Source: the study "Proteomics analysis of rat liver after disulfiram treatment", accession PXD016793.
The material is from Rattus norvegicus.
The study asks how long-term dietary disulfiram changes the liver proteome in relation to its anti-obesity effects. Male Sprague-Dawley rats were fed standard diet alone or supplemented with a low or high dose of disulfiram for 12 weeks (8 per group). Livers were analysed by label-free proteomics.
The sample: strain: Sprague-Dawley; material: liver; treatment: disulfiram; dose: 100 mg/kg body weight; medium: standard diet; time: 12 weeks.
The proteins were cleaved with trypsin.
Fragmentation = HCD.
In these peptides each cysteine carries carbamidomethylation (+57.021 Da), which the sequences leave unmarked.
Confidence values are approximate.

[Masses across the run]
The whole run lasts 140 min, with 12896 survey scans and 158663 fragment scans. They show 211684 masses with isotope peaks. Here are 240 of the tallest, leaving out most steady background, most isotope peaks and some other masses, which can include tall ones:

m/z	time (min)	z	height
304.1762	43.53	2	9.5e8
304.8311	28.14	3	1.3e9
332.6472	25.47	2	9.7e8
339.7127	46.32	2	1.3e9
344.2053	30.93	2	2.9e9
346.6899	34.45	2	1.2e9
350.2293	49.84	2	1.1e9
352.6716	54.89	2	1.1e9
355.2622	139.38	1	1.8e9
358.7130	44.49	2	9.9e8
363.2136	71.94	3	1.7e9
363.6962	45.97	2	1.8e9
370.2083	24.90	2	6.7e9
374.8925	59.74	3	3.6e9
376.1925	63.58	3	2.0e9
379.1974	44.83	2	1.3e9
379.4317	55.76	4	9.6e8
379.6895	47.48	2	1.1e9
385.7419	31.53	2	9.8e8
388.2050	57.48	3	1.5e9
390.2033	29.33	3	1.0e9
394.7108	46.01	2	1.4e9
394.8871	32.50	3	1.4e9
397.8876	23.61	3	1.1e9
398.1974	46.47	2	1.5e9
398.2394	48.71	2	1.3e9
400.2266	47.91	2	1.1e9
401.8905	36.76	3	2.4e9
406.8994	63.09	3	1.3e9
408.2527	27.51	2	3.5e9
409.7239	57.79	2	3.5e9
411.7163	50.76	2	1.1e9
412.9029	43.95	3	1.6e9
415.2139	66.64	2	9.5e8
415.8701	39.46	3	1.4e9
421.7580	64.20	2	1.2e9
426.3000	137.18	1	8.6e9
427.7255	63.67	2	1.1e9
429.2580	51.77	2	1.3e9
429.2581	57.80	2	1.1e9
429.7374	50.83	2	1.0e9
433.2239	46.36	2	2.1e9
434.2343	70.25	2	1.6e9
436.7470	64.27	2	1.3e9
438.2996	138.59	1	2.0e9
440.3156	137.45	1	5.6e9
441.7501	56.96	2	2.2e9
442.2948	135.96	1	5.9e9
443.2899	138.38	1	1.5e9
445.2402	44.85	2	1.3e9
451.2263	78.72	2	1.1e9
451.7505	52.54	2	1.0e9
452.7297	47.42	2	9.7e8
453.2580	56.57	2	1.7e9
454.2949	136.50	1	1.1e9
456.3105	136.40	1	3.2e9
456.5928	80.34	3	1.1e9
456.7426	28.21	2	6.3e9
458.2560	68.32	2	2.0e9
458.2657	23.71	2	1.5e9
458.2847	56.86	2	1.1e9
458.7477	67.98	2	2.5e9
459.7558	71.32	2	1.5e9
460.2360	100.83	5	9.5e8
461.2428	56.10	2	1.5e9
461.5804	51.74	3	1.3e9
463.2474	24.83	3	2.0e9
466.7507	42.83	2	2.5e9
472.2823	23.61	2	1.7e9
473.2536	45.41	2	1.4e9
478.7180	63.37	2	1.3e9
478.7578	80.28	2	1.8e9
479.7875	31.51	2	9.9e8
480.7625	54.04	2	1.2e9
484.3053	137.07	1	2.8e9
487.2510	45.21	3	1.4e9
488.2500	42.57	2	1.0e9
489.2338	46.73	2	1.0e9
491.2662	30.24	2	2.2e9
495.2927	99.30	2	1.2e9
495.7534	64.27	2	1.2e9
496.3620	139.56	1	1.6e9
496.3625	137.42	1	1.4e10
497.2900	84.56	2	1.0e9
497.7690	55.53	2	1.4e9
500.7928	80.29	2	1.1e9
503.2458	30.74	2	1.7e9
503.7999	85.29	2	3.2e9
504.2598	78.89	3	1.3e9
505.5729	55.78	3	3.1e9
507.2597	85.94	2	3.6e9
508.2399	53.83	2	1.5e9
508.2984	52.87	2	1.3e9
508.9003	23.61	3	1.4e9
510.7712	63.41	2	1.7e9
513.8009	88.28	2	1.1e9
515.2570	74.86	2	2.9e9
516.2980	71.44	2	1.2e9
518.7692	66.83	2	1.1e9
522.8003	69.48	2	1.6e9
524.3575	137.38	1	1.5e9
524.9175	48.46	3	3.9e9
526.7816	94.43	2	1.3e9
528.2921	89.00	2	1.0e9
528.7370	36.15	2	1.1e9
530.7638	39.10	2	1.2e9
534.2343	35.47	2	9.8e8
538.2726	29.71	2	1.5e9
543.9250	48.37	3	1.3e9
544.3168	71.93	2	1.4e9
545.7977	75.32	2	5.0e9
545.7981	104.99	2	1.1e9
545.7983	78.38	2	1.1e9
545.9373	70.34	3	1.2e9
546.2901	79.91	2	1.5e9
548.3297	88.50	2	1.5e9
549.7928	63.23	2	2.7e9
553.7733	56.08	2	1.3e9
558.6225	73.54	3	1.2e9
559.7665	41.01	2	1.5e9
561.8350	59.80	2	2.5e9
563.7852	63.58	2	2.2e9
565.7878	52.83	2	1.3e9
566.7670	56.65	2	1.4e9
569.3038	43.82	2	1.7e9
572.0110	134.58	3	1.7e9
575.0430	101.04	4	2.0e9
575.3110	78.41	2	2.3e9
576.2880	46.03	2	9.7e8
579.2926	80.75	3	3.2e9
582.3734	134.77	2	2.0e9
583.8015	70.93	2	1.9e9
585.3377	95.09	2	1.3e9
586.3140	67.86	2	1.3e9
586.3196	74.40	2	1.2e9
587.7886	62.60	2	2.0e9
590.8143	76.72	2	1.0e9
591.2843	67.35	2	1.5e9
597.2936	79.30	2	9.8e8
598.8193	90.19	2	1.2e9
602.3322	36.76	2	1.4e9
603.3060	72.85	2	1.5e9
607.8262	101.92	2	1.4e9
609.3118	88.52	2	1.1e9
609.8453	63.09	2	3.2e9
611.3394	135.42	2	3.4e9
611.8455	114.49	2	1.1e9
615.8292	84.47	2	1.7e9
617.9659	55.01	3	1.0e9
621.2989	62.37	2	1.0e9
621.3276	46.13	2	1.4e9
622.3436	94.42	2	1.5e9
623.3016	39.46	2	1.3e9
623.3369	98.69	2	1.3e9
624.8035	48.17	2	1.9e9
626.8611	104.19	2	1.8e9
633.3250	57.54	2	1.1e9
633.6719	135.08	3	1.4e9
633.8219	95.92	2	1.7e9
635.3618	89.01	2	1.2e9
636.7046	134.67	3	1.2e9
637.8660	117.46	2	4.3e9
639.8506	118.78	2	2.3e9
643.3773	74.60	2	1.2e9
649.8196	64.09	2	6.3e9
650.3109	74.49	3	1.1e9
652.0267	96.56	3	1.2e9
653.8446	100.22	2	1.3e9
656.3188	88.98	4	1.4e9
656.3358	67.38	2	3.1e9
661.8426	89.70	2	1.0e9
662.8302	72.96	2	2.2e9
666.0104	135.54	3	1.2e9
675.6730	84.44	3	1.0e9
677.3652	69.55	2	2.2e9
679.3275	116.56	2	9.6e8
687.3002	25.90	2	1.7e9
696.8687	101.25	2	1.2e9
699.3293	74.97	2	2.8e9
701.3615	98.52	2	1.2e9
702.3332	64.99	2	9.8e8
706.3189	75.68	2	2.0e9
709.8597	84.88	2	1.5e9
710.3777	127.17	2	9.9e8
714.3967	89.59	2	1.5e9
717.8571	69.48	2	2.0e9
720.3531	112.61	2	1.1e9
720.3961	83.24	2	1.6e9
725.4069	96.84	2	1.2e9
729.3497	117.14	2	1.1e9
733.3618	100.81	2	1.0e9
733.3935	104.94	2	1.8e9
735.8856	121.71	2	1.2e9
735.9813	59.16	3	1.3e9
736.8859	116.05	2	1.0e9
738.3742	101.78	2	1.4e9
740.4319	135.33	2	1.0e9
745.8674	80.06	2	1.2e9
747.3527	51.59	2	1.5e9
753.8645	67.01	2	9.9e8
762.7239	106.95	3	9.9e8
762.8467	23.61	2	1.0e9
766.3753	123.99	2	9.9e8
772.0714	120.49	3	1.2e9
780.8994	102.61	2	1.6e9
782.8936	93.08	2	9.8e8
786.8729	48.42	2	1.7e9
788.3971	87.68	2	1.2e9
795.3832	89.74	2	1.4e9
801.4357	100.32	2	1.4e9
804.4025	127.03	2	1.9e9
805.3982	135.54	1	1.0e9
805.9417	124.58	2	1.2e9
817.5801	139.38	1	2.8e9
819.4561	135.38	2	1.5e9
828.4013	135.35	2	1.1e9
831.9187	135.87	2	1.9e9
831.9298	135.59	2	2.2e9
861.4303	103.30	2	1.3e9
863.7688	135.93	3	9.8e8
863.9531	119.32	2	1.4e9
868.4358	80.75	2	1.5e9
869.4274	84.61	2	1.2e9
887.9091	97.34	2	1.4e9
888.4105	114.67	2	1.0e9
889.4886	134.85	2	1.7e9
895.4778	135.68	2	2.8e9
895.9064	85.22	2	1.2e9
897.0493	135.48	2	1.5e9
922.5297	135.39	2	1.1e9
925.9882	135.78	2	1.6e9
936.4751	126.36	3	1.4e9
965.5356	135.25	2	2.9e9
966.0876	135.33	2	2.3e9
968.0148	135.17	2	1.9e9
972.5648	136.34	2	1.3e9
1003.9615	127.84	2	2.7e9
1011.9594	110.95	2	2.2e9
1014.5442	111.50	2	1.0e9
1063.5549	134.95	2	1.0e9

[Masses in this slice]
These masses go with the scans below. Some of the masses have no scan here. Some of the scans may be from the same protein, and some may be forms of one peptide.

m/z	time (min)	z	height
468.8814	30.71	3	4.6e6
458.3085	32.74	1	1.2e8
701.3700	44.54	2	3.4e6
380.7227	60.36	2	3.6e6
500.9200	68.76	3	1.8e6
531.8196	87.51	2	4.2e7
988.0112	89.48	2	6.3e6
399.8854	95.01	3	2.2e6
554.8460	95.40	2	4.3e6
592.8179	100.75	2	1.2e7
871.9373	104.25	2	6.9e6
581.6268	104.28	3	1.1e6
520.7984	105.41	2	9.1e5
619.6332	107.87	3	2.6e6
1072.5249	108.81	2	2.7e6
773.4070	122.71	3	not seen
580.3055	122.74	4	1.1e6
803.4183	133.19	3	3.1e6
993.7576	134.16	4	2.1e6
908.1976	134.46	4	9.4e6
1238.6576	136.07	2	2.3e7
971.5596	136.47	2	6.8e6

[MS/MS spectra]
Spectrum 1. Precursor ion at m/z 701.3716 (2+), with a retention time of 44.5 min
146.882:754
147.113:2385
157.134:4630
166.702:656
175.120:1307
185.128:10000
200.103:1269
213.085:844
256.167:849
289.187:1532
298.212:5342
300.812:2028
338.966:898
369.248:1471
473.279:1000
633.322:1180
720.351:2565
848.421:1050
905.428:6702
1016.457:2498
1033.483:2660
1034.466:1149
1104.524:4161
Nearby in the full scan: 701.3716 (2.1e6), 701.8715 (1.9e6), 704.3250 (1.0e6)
Matched peaks:
y1 +K 147.113
y3 +AA 289.187
y6 +SEQ 633.322
y7 +S 720.351
y8 +Q 848.421
y9 +G 905.428
y10 +Q 1033.483
y11 +A 1104.524
b2 +AL 185.128
b3 +L 298.212
b4 +A 369.248
y10-NH3 1016.457
a2 157.134
int(AQ) 200.103
Interpretation: ALLAQGQSSEQAAK
Confidence: 99%
From: Protein deacetylase HDAC6 (Hdac6, A0A8I6GM68)

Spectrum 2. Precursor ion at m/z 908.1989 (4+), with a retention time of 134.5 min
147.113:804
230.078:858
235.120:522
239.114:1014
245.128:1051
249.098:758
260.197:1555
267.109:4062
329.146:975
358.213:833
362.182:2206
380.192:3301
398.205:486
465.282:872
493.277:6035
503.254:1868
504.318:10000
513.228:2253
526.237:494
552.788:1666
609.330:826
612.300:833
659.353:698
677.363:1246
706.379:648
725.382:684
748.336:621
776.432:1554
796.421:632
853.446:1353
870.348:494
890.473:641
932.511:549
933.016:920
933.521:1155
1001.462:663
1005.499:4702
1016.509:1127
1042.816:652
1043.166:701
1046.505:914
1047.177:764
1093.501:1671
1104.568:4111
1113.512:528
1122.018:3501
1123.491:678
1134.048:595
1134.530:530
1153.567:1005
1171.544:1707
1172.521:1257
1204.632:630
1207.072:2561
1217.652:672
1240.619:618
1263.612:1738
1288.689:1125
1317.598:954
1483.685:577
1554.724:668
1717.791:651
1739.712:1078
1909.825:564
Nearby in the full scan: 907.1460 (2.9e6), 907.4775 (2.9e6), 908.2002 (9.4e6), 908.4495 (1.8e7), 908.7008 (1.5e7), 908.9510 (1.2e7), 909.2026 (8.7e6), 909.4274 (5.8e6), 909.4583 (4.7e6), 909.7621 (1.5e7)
Matched peaks:
y1 +K 147.113
y2 +L 260.197
y4 +PF 504.318
y6 +SD 706.379
y7 +F 853.446
y8 +Y 1016.509
y9 +H 1153.567
y12 +TND 1483.685
y13 +A 1554.724
y14 +Y 1717.791
y16²⁺ +HF 1001.462
y18²⁺ +PS 1093.501
y19²⁺ +G 1122.018
y20²⁺ +V 1171.544
y21²⁺ +A 1207.072
y22²⁺ +I 1263.612
y28³⁺ 1046.505
b2 +HE 267.109
b3 +L 380.192
b4 +L 493.277
b6 +PS 677.363
b7 +V 776.432
b8 +N 890.473
b9 +D 1005.499
b9²⁺ 503.254
b10 +V 1104.568
b10²⁺ 552.788
b11 +I 1217.652
b11²⁺ 609.330
b12 +A 1288.689
b28³⁺ 1042.816
b2-H2O 249.098
b3-H2O 362.182
b6-H2O 659.353
a2 239.114
a4 465.282
int(ND) 230.078
int(PF) 245.128
int(VND) 329.146
int(PFL) 358.213
int(PSVN) 398.205
int(PSVND) 513.228
int(PSVNDV) 612.300
Interpretation: HELLPSVNDVIAVGPSHFYATNDHYFSDPFLK
Confidence: 99%
From: Serum paraoxonase/arylesterase 2 (Pon2, Q6AXM8)

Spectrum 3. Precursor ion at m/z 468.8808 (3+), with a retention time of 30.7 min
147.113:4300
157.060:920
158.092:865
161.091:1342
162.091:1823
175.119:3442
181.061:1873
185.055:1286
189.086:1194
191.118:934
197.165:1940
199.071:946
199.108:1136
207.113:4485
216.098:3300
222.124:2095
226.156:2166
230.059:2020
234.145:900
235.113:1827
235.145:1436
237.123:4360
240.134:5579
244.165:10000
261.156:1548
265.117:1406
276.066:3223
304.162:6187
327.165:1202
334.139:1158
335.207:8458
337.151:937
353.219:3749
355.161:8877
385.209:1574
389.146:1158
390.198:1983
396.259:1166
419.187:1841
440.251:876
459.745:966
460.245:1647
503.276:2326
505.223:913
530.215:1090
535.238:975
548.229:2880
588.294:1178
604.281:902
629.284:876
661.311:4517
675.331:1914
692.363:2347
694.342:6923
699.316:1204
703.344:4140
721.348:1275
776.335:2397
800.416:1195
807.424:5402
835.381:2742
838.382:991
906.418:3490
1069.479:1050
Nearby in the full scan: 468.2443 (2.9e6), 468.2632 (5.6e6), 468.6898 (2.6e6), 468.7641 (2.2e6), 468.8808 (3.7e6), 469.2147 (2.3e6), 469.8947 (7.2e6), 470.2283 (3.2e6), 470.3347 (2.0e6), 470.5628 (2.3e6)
Matched peaks:
y1 +K 147.113
y2 +N 261.156
y3 +E 390.198
y4 +D 505.223
y7 +SDK 835.381
y8 +A 906.418
y9 +Y 1069.479
y9²⁺ 535.238
y11²⁺ +ST 629.284
a2 207.113
Interpretation: FSTYASDKDENK
Confidence: 90%
From: Zinc finger CCCH domain-containing protein 15 (Zc3h15, Q6U6G5)
Likely interfering peptide: CDLEDER/2 at m/z 468.69, with y1 175.119, b2 276.066, y2 304.162, b3 389.146, y3 419.187, y4 548.229, y5 661.311

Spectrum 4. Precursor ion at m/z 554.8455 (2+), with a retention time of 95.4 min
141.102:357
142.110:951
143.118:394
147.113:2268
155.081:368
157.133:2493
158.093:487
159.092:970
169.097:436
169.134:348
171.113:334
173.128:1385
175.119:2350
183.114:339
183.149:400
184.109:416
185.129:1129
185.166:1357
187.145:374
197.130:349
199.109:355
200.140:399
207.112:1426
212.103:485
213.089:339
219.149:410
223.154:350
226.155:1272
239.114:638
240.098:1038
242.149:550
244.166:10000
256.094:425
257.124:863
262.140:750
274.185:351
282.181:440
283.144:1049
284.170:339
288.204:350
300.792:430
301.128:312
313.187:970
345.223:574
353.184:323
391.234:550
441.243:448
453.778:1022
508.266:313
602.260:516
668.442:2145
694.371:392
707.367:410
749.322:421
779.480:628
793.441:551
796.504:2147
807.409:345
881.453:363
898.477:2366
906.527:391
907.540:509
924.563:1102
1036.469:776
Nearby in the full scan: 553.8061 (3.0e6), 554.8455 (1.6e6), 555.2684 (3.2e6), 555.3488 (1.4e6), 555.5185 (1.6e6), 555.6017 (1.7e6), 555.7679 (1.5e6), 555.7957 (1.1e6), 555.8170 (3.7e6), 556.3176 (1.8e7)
Matched peaks:
y1 +R 175.119
y2 +V 274.185
y3 +A 345.223
y6 +LPL 668.442
y7 +Q 796.504
y8 +Q 924.563
b2 +AL 185.129
b3 +Q 313.187
b4 +Q 441.243
y1-NH3 158.093
y7-NH3 779.480
y8-NH3 907.540
a2 157.133
int(PLA) 282.181
Interpretation: ALQQLPLAVR
Confidence: 99%
From: Apoptosis, caspase activation inhibitor (Predicted), isoform CRA_a (Aven, A6HP55)

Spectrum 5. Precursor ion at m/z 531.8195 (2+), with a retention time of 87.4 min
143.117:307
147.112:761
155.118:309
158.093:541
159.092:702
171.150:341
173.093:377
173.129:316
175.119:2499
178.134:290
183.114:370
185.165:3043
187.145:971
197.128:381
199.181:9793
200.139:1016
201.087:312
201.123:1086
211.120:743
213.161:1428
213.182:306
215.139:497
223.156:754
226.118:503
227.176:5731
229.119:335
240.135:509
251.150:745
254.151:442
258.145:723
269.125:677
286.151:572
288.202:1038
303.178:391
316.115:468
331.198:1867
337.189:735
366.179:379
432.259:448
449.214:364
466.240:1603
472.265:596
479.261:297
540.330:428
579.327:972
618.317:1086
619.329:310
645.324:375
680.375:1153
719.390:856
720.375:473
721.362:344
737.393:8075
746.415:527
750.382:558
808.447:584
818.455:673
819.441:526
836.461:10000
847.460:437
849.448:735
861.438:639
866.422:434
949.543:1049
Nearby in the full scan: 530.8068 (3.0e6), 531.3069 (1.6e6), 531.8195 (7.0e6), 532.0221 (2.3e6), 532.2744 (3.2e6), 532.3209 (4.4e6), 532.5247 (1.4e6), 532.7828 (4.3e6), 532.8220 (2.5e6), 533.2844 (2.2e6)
Matched peaks:
y1 +R 175.119
y2 +Q 303.178
y3 +Y 466.240
y4 +L 579.327
y5 +T 680.375
y6 +G 737.393
y7 +V 836.461
y8 +L 949.543
b2 +LL 227.176
y1-NH3 158.093
y2-NH3 286.151
y3-NH3 449.214
y6-H2O 719.390
y6-NH3 720.375
y7-H2O 818.455
y7-NH3 819.441
a2 199.181
int(LV-CO) 185.165
int(TL-CO) 187.145
int(TL-H2O) 197.128
int(LV) 213.161
int(TL) 215.139
int(VGT-H2O) 240.135
int(VGT) 258.145
Interpretation: LLVGTLYQR
Confidence: 99%
From: Serum paraoxonase/arylesterase 2 (Pon2, Q6AXM8)

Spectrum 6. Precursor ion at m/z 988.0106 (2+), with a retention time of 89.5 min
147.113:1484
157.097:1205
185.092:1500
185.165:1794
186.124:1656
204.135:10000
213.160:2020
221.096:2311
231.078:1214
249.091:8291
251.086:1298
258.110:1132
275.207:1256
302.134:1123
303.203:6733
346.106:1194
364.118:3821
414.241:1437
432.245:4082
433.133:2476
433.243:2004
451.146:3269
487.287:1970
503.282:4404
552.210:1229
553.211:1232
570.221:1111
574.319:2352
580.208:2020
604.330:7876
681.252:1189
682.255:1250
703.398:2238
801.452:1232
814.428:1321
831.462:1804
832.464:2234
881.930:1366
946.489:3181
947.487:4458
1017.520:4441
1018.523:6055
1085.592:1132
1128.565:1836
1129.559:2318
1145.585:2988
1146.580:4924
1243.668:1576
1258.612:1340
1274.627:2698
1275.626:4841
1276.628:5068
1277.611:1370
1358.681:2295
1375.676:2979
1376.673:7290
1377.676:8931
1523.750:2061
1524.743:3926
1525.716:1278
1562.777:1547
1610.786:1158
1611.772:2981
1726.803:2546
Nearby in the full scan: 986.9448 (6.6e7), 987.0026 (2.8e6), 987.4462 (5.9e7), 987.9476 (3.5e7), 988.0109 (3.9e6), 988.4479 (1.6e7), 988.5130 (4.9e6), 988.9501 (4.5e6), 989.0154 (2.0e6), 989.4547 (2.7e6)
Matched peaks:
y1 +K 147.113
y2 +K 275.207
y4 +PD 487.287
y5 +S 574.319
y7 +NI 801.452
y10 +NGI 1085.592
y12 +SA 1243.668
y13 +D 1358.681
y15 +GF 1562.777
y17²⁺ +AE 881.930
b2 +LV 213.160
a2 185.165
Interpretation: LVAEGFDSANGINISPDKK
Confidence: 90%
From: Serum paraoxonase/arylesterase 2 (Pon2, Q6AXM8)
Likely interfering peptide: M[Oxidation]TDSFTEQADQVTAEVGK/2 at m/z 986.94, with y2 204.135, b2 249.091, y3 303.203, b3 364.118, y4 432.245, b4 451.146, y5 503.282, y6 604.330, y7 703.398, y8 831.462, y9 946.489, y10 1017.520, y11 1145.585, y12 1274.627, y13 1375.676

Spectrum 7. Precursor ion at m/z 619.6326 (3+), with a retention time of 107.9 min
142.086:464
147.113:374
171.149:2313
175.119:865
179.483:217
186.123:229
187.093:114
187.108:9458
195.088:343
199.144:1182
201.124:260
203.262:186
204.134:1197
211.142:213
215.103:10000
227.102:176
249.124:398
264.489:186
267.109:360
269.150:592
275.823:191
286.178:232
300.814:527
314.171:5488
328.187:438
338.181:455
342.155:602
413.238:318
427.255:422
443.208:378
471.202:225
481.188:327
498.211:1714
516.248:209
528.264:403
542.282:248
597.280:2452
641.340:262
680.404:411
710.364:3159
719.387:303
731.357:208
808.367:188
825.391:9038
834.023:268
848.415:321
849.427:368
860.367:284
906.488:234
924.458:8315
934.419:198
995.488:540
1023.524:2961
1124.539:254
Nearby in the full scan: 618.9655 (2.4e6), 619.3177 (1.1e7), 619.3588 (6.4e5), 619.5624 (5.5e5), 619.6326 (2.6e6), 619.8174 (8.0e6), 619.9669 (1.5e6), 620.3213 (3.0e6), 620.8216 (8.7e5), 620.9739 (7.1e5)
Matched peaks: none made
Interpretation: unassigned
Part of the spectrum fits: DVVVDLVCYR/2 at m/z 619.32, with y1 175.119, b2 215.103, b3 314.171, y2 338.181, b4 413.238, y3 498.211, b5 528.264, y4 597.280, y5 710.364, y6 825.391, y7 924.458, y8 1023.524

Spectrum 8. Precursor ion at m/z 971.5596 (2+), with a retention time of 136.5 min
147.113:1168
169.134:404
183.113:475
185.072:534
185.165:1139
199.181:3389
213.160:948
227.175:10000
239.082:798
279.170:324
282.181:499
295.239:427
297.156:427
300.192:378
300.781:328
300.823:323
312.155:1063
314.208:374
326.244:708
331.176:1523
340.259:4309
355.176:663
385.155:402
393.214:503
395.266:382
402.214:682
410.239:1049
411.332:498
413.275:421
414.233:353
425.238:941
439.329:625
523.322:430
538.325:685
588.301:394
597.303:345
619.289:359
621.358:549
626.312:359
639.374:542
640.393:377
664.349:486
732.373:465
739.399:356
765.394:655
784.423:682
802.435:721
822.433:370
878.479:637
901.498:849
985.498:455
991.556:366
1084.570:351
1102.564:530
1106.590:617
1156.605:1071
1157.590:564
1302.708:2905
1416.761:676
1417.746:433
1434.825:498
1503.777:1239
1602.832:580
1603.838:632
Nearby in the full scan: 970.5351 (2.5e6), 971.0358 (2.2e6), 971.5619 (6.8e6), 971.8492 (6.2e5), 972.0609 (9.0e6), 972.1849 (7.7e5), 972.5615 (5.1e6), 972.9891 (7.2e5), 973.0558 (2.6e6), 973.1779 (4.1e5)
Matched peaks: none made
Interpretation: no reliable match

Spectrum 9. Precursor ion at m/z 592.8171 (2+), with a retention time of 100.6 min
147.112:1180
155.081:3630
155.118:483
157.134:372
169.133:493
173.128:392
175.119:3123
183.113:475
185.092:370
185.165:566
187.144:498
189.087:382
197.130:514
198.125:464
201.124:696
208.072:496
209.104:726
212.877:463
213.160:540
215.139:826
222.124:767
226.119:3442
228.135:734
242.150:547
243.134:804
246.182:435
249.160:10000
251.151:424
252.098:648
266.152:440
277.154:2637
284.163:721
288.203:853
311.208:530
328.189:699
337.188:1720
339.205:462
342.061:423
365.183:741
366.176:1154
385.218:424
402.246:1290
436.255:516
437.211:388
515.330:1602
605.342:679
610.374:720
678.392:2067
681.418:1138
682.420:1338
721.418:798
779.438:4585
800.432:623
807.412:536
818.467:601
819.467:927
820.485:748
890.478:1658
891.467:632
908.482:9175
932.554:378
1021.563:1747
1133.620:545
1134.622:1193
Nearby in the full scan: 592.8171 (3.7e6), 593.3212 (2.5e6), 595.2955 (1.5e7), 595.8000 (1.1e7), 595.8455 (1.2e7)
Matched peaks:
y1 +R 175.119
y2 +L 288.203
y3 +N 402.246
y4 +L 515.330
y5 +Y 678.392
y6 +T 779.438
y7 +E 908.482
y8 +L 1021.563
b2 +YL 277.154
y3-NH3 385.218
y7-H2O 890.478
a2 249.160
int(LE-CO) 215.139
int(LN) 228.135
int(LE) 243.134
Interpretation: YLETYLNLR
Confidence: 99%
From: Serum paraoxonase/arylesterase 2 (Pon2, Q6AXM8)

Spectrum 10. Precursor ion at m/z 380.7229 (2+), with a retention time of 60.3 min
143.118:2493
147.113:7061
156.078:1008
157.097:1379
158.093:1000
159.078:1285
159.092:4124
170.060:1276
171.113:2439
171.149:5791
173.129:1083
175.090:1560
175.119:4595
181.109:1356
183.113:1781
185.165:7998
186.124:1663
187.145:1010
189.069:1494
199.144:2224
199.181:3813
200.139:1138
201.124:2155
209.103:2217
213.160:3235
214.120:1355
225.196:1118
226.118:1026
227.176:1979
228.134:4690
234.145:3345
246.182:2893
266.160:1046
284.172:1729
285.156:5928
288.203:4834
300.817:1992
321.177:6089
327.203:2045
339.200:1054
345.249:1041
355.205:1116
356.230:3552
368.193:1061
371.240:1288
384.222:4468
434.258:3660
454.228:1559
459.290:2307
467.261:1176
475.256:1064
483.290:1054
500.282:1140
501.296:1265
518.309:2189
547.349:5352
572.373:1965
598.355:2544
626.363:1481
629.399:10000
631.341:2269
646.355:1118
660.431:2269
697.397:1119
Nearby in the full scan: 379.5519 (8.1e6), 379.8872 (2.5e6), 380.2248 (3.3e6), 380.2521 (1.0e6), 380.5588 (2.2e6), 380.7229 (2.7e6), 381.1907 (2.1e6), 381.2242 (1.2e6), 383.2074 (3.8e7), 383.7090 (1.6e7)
Matched peaks:
y1 +K 147.113
y2 +V 246.182
y3 +V 345.249
y4 +N 459.290
y5 +I 572.373
y6 +G 629.399
b2 +MG 189.069
Interpretation: MGINVVK
Confidence: 99%
From: Fatty acid-binding protein, intestinal (Fabp2, P02693)

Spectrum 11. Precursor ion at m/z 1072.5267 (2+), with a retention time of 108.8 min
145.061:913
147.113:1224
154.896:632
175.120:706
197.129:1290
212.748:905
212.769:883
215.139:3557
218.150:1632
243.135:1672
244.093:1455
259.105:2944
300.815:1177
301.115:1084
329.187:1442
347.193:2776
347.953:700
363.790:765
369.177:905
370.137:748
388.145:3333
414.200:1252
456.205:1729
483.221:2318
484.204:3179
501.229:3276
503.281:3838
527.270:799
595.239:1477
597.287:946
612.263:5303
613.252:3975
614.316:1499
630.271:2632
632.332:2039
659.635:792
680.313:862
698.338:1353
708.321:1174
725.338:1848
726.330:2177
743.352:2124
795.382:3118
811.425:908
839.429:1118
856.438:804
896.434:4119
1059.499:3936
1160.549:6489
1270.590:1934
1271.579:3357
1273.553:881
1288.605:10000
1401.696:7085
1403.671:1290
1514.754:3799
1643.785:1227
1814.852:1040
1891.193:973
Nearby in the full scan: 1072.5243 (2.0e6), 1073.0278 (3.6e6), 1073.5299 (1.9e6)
Matched peaks:
y1 +K 147.113
y2 +A 218.150
y3 +E 347.193
y5 +GV 503.281
y6 +E 632.332
y7 +Y 795.382
y8 +T 896.434
y9 +Y 1059.499
y10 +T 1160.549
y11 +Q 1288.605
y12 +I 1401.696
y13 +L 1514.754
y14 +E 1643.785
y16 +GN 1814.852
b2 +EI 243.135
b5 +SGN 501.229
b6 +E 630.271
b7 +L 743.352
b8 +I 856.438
y3-H2O 329.187
y6-H2O 614.316
y11-H2O 1270.590
y11-NH3 1271.579
b4-H2O 369.177
b5-H2O 483.221
b5-NH3 484.204
b6-H2O 612.263
b6-NH3 613.252
b7-H2O 725.338
b7-NH3 726.330
b8-NH3 839.429
a2 215.139
int(SG) 145.061
int(NE) 244.093
int(SGN) 259.105
int(GNE) 301.115
int(SGNE) 388.145
int(GNEL) 414.200
Interpretation: EISGNELIQTYTYEGVEAK
Confidence: 99%
From: Fatty acid-binding protein, intestinal (Fabp2, P02693)

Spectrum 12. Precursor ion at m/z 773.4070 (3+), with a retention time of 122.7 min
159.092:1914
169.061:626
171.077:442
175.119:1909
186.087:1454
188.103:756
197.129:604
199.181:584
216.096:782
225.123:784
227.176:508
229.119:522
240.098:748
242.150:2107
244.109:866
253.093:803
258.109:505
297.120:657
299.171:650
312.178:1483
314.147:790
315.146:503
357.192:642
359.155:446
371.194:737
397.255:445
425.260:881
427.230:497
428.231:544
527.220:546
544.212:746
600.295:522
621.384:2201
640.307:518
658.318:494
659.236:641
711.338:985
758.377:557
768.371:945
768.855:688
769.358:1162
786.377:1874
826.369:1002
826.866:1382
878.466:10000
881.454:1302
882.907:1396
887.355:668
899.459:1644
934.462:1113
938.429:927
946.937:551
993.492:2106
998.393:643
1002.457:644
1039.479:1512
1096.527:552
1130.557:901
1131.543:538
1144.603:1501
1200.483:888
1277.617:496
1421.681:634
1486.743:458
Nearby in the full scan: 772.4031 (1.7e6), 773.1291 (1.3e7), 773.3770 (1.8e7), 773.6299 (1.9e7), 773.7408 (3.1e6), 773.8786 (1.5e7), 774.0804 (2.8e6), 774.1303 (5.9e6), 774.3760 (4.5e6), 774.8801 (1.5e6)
Matched peaks:
y3 +HLK 397.255
y12 1486.743
y14²⁺ +FK 881.454
b2 +NT 216.096
a2 188.103
Interpretation: NTVEIFKFQEEENSLLHLK
Confidence: 60%
From: Serum paraoxonase/arylesterase 2 (Pon2, Q6AXM8), if the peptide is right
Likely interfering peptide: LQETAGWLLGQQLDDGSFHDPCPVIHR/4 at m/z 773.13, with y1 175.119, b2 242.150, y2 312.178, b3 371.194, y3 425.260, b6 600.295, y5 621.384, b7 786.377, y7 878.466, b8 899.459, y8 993.492, y9 1130.557, y10 1277.617, y12 1421.681

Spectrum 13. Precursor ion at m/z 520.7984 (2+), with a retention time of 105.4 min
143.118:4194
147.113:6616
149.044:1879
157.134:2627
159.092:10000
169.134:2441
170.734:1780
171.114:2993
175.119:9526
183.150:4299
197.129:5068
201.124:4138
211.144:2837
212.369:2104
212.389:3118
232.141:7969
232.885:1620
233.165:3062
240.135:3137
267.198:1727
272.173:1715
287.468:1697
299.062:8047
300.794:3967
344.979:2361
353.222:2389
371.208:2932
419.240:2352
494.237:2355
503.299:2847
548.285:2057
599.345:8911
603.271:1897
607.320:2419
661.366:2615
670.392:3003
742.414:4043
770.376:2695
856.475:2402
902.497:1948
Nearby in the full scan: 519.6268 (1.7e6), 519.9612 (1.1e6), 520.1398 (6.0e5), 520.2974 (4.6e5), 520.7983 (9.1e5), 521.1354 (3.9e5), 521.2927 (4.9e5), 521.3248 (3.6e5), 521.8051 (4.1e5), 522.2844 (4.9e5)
Matched peaks:
y1 +R 175.119
y5 599.345
y6 +A 670.392
y7 +W 856.475
b3 +LAW 371.208
a2 157.134
W immonium 159.092
Interpretation: LAWAPLVDR
Confidence: 70%
From: Major facilitator superfamily domain-containing protein 3 (Mfsd3, Q4V8E5), if the peptide is right

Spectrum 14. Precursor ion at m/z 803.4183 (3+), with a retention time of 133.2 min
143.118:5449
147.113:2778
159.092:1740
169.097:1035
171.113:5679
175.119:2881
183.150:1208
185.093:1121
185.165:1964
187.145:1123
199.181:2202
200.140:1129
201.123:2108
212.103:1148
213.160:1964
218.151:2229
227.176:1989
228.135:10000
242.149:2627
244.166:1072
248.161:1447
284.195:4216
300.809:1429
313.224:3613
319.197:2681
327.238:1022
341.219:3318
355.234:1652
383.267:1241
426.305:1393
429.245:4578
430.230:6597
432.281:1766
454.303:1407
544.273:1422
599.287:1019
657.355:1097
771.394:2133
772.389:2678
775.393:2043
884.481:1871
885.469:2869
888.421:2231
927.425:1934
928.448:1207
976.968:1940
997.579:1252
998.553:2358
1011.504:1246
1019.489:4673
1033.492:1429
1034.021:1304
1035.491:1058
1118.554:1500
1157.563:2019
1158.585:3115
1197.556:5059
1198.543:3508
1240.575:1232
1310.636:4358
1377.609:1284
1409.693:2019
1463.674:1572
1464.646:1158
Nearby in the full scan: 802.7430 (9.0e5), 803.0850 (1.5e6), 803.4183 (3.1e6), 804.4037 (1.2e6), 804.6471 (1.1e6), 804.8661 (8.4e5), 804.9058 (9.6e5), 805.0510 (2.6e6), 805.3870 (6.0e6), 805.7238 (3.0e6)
Matched peaks: none made
Interpretation: no peptide assigned

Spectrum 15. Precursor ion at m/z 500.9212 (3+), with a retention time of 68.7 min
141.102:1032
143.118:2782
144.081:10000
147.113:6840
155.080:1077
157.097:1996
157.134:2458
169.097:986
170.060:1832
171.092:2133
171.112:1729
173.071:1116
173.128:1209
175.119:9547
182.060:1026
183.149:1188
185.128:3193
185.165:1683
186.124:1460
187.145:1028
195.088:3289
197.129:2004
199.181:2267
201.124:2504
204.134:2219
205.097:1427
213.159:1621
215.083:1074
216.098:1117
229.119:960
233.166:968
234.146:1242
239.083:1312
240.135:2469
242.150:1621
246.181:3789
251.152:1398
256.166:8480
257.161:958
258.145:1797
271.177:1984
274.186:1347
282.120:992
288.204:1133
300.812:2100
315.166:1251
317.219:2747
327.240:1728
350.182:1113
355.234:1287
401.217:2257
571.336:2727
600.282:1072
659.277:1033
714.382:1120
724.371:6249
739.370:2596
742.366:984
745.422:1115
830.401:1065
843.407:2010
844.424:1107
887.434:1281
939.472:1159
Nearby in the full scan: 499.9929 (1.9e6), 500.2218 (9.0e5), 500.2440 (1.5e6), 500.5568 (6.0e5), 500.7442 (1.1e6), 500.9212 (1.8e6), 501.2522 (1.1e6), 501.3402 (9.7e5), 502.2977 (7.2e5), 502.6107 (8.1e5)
Matched peaks: none made
Interpretation: not identified

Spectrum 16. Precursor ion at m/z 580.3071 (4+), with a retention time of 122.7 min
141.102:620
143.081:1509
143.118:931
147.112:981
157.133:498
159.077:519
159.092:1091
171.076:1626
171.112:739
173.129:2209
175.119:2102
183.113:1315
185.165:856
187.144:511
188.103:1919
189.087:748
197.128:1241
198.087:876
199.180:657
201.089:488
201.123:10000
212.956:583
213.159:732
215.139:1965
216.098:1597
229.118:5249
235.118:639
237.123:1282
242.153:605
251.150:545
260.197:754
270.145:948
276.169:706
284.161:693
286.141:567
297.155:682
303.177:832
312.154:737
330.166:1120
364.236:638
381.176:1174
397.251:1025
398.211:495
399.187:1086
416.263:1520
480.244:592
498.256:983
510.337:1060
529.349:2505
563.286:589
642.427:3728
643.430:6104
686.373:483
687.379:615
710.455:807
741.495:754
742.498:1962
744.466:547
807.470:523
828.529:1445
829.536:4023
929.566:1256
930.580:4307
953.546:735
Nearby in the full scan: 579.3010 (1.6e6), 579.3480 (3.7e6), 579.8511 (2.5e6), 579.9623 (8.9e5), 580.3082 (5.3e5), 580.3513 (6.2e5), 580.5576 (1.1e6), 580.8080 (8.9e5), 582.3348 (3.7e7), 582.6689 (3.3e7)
Matched peaks:
y1 +K 147.112
y2 +L 260.197
y3 +H 397.251
y4 +L 510.337
y6 +SL 710.455
y8 +EN 953.546
b2 +NT 216.098
y7-NH3 807.470
b2-H2O 198.087
b3-H2O 297.155
a2 188.103
Interpretation: NTVEIFKFQEEENSLLHLK
Confidence: 90%
From: Serum paraoxonase/arylesterase 2 (Pon2, Q6AXM8)
Likely interfering peptide: DLTSVLILQR/2 at m/z 579.35, with y1 175.119, b2 229.118, y2 303.177, b3 330.166, y3 416.263, y4 529.349, y5 642.427, y6 741.495, y7 828.529

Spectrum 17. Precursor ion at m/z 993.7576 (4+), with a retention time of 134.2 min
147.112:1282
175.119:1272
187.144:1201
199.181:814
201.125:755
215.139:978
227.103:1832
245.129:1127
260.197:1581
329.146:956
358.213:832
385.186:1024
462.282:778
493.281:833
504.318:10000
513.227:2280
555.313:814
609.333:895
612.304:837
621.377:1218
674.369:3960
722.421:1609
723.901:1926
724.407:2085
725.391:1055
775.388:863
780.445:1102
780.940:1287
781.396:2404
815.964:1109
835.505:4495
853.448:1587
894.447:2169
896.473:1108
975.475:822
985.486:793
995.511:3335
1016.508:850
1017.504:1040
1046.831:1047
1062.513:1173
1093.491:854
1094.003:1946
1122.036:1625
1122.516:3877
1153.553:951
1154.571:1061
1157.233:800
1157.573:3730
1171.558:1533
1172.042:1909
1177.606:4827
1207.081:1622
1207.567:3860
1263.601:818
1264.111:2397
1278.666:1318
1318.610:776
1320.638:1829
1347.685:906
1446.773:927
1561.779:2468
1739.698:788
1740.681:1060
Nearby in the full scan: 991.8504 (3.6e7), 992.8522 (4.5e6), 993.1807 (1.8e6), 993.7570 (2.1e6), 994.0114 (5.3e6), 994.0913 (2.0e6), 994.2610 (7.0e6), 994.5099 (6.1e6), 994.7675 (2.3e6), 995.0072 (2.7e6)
Compared with scan 2, the neutral mass is about 342.23 Da heavier. The peaks in common include scan 2's y4, y7, y8, y9, y18²⁺, y20²⁺, y21²⁺ and y22²⁺. Shifted by that mass, divided by the ion's charge: scan 2's b2 to 609.333 (b5 here), b3 to 722.421 (b6 here), b4 to 835.505 (b7 here), b9²⁺ to 674.369 (b12²⁺ here), b10 to 1446.773 (b13 here).
Matched peaks:
y1 +K 147.112
y2 +L 260.197
y4 +PF 504.318
y7 +FSD 853.448
y8 +Y 1016.508
y9 +H 1153.553
y18²⁺ 1093.491
y20²⁺ +VG 1171.558
y21²⁺ +A 1207.081
y22²⁺ +I 1263.601
b2 +TI 215.139
b5 +KHE 609.333
b6 +L 722.421
b7 +L 835.505
b12²⁺ 674.369
b13 +V 1446.773
b13²⁺ 723.901
b14²⁺ +I 780.445
b15²⁺ +A 815.964
b4-H2O 462.282
a2 187.144
int(VND) 329.146
int(PFL) 358.213
int(HELL) 493.281
int(PSVND) 513.227
b13²⁺ M+1 724.407
b14²⁺ M+1 780.940
y8 M+1 1017.504
y22²⁺ M+1 1264.111
Interpretation: TIKHELLPSVNDVIAVGPSHFYATNDHYFSDPFLK
Confidence: 90%
From: Serum paraoxonase/arylesterase 2 (Pon2, Q6AXM8)

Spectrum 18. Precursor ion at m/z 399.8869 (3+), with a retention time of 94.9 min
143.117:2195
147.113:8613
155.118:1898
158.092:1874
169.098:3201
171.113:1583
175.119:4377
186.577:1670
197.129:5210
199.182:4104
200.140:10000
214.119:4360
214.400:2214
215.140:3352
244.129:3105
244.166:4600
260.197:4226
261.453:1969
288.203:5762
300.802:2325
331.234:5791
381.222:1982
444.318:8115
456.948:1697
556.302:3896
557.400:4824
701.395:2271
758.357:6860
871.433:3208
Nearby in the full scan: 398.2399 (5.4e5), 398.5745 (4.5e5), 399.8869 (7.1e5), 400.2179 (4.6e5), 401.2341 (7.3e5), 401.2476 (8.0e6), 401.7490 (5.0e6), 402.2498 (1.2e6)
Matched peaks:
y1 +R 175.119
y2 +L 288.203
y4 +MH 556.302
y6 +SD 758.357
y7 +L 871.433
b2 +VN 214.119
y1-NH3 158.092
Interpretation: VNILSDMHLR
Confidence: 90%
From: RNA-binding protein FXR1 (Fxr1, Q5XI81)

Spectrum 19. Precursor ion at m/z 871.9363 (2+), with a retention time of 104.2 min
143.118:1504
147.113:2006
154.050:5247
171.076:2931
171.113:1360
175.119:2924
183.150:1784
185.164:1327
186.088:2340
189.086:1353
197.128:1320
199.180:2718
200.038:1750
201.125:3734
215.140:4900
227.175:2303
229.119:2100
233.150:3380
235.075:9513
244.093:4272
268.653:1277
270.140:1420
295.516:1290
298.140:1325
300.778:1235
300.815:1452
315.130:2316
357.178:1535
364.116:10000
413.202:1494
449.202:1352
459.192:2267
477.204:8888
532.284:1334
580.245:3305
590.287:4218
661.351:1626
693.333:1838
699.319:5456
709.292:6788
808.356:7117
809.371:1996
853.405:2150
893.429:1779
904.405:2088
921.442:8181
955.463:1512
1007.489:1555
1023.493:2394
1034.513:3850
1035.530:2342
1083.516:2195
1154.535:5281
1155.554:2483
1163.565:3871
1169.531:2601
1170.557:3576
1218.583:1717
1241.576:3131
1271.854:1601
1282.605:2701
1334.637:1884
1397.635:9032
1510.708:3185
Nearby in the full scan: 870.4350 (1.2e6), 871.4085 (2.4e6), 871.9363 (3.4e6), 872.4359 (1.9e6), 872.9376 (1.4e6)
Matched peaks:
y2 +LT 233.150
b2 +SM[Oxidation] 235.075
b3 +E 364.116
b4 +L 477.204
b5 +L 590.287
b8 +VEH 955.463
b9 +Q 1083.516
b10 +A 1154.535
b11 +Q 1282.605
b12 +D 1397.635
b12²⁺ 699.319
b13 +I 1510.708
y2-H2O 215.140
b2-CH4SO 171.076
b4-CH4SO 413.202
b4-H2O 459.192
int(AQD) 315.130
int(QDI) 357.178
Interpretation: SM[Oxidation]ELLVEHQAQDILT
Confidence: 99%
From: 26S proteasome non-ATPase regulatory subunit 13 (Psmd13, B0BN93)

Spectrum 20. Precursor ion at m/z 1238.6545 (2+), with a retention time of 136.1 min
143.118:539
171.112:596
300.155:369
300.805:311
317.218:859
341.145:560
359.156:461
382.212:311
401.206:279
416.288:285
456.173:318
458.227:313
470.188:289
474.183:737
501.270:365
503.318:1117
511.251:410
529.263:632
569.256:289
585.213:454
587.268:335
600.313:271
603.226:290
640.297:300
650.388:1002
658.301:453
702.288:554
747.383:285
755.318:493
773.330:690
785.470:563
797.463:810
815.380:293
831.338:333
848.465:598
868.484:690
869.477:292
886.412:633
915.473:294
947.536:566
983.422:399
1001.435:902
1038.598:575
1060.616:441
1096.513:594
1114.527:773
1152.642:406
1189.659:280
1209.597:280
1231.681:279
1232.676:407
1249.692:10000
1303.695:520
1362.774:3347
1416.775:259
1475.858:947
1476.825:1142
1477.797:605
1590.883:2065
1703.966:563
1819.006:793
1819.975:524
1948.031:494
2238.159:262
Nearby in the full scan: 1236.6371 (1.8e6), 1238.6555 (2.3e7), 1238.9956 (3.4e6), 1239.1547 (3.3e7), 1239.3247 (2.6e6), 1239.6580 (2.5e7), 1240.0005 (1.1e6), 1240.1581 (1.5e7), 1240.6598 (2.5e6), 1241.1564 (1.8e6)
Matched peaks:
y3 +GLK 317.218
y4 +V 416.288
y5 +S 503.318
y6 +F 650.388
y7 +F 797.463
y8 +A 868.484
y10 +GL 1038.598
y11 +N 1152.642
y12 +P 1249.692
y13 +L 1362.774
y14 +I 1475.858
y15 +D 1590.883
y16 +I 1703.966
y17 +D 1819.006
y18 +E 1948.031
b2 +GI 171.112
b3 +E 300.155
b4 +T 401.206
b5 +G 458.227
b6 +A 529.263
b7 +E 658.301
b8 +D 773.330
b9 +I 886.412
b10 +D 1001.435
b11 +I 1114.527
y12-H2O 1231.681
y12-NH3 1232.676
b6-H2O 511.251
b7-H2O 640.297
b8-H2O 755.318
b10-H2O 983.422
b11-H2O 1096.513
b12-H2O 1209.597
a2 143.118
a6 501.270
int(ETGA) 359.156
int(PNGLAF) 600.313
Interpretation: GIETGAEDIDILPNGLAFFSVGLK
Confidence: 99%
From: Serum paraoxonase/arylesterase 2 (Pon2, Q6AXM8)

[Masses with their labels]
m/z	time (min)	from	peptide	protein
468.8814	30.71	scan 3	FSTYASDKDENK	Zc3h15
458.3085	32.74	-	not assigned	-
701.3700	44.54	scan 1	ALLAQGQSSEQAAK	Hdac6
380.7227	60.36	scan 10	MGINVVK	Fabp2
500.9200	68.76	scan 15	not assigned	-
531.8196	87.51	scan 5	LLVGTLYQR	Pon2
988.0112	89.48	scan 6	LVAEGFDSANGINISPDKK	Pon2
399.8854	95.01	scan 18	VNILSDMHLR	Fxr1
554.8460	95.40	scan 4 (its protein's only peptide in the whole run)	ALQQLPLAVR	Aven (rests on one peptide)
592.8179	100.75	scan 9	YLETYLNLR	Pon2
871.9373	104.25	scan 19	SM[Oxidation]ELLVEHQAQDILT	Psmd13
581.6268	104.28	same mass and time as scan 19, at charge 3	SM[Oxidation]ELLVEHQAQDILT	Psmd13
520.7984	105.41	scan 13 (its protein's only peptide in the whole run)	LAWAPLVDR (uncertain)	Mfsd3, if the peptide is right (rests on one peptide)
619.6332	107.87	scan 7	not assigned	-
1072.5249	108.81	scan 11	EISGNELIQTYTYEGVEAK	Fabp2
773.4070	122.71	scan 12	NTVEIFKFQEEENSLLHLK (uncertain)	Pon2, if the peptide is right
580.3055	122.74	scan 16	NTVEIFKFQEEENSLLHLK	Pon2
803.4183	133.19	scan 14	not assigned	-
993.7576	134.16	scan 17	TIKHELLPSVNDVIAVGPSHFYATNDHYFSDPFLK	Pon2
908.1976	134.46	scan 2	HELLPSVNDVIAVGPSHFYATNDHYFSDPFLK	Pon2
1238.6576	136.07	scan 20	GIETGAEDIDILPNGLAFFSVGLK	Pon2
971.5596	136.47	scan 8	not assigned	-

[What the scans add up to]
- Scans 2, 5, 6, 9, 16, 17 and 20: 7 peptides of Serum paraoxonase/arylesterase 2 (Pon2, Q6AXM8). These scans cover residues 47-70, 138-200, 214-232 and 340-348 of its 354 residues. Scan 12 may belong here too.
- Scans 10 and 11: 2 peptides of Fatty acid-binding protein, intestinal (Fabp2, P02693). These scans cover residues 22-28 and 108-126 of its 132 residues.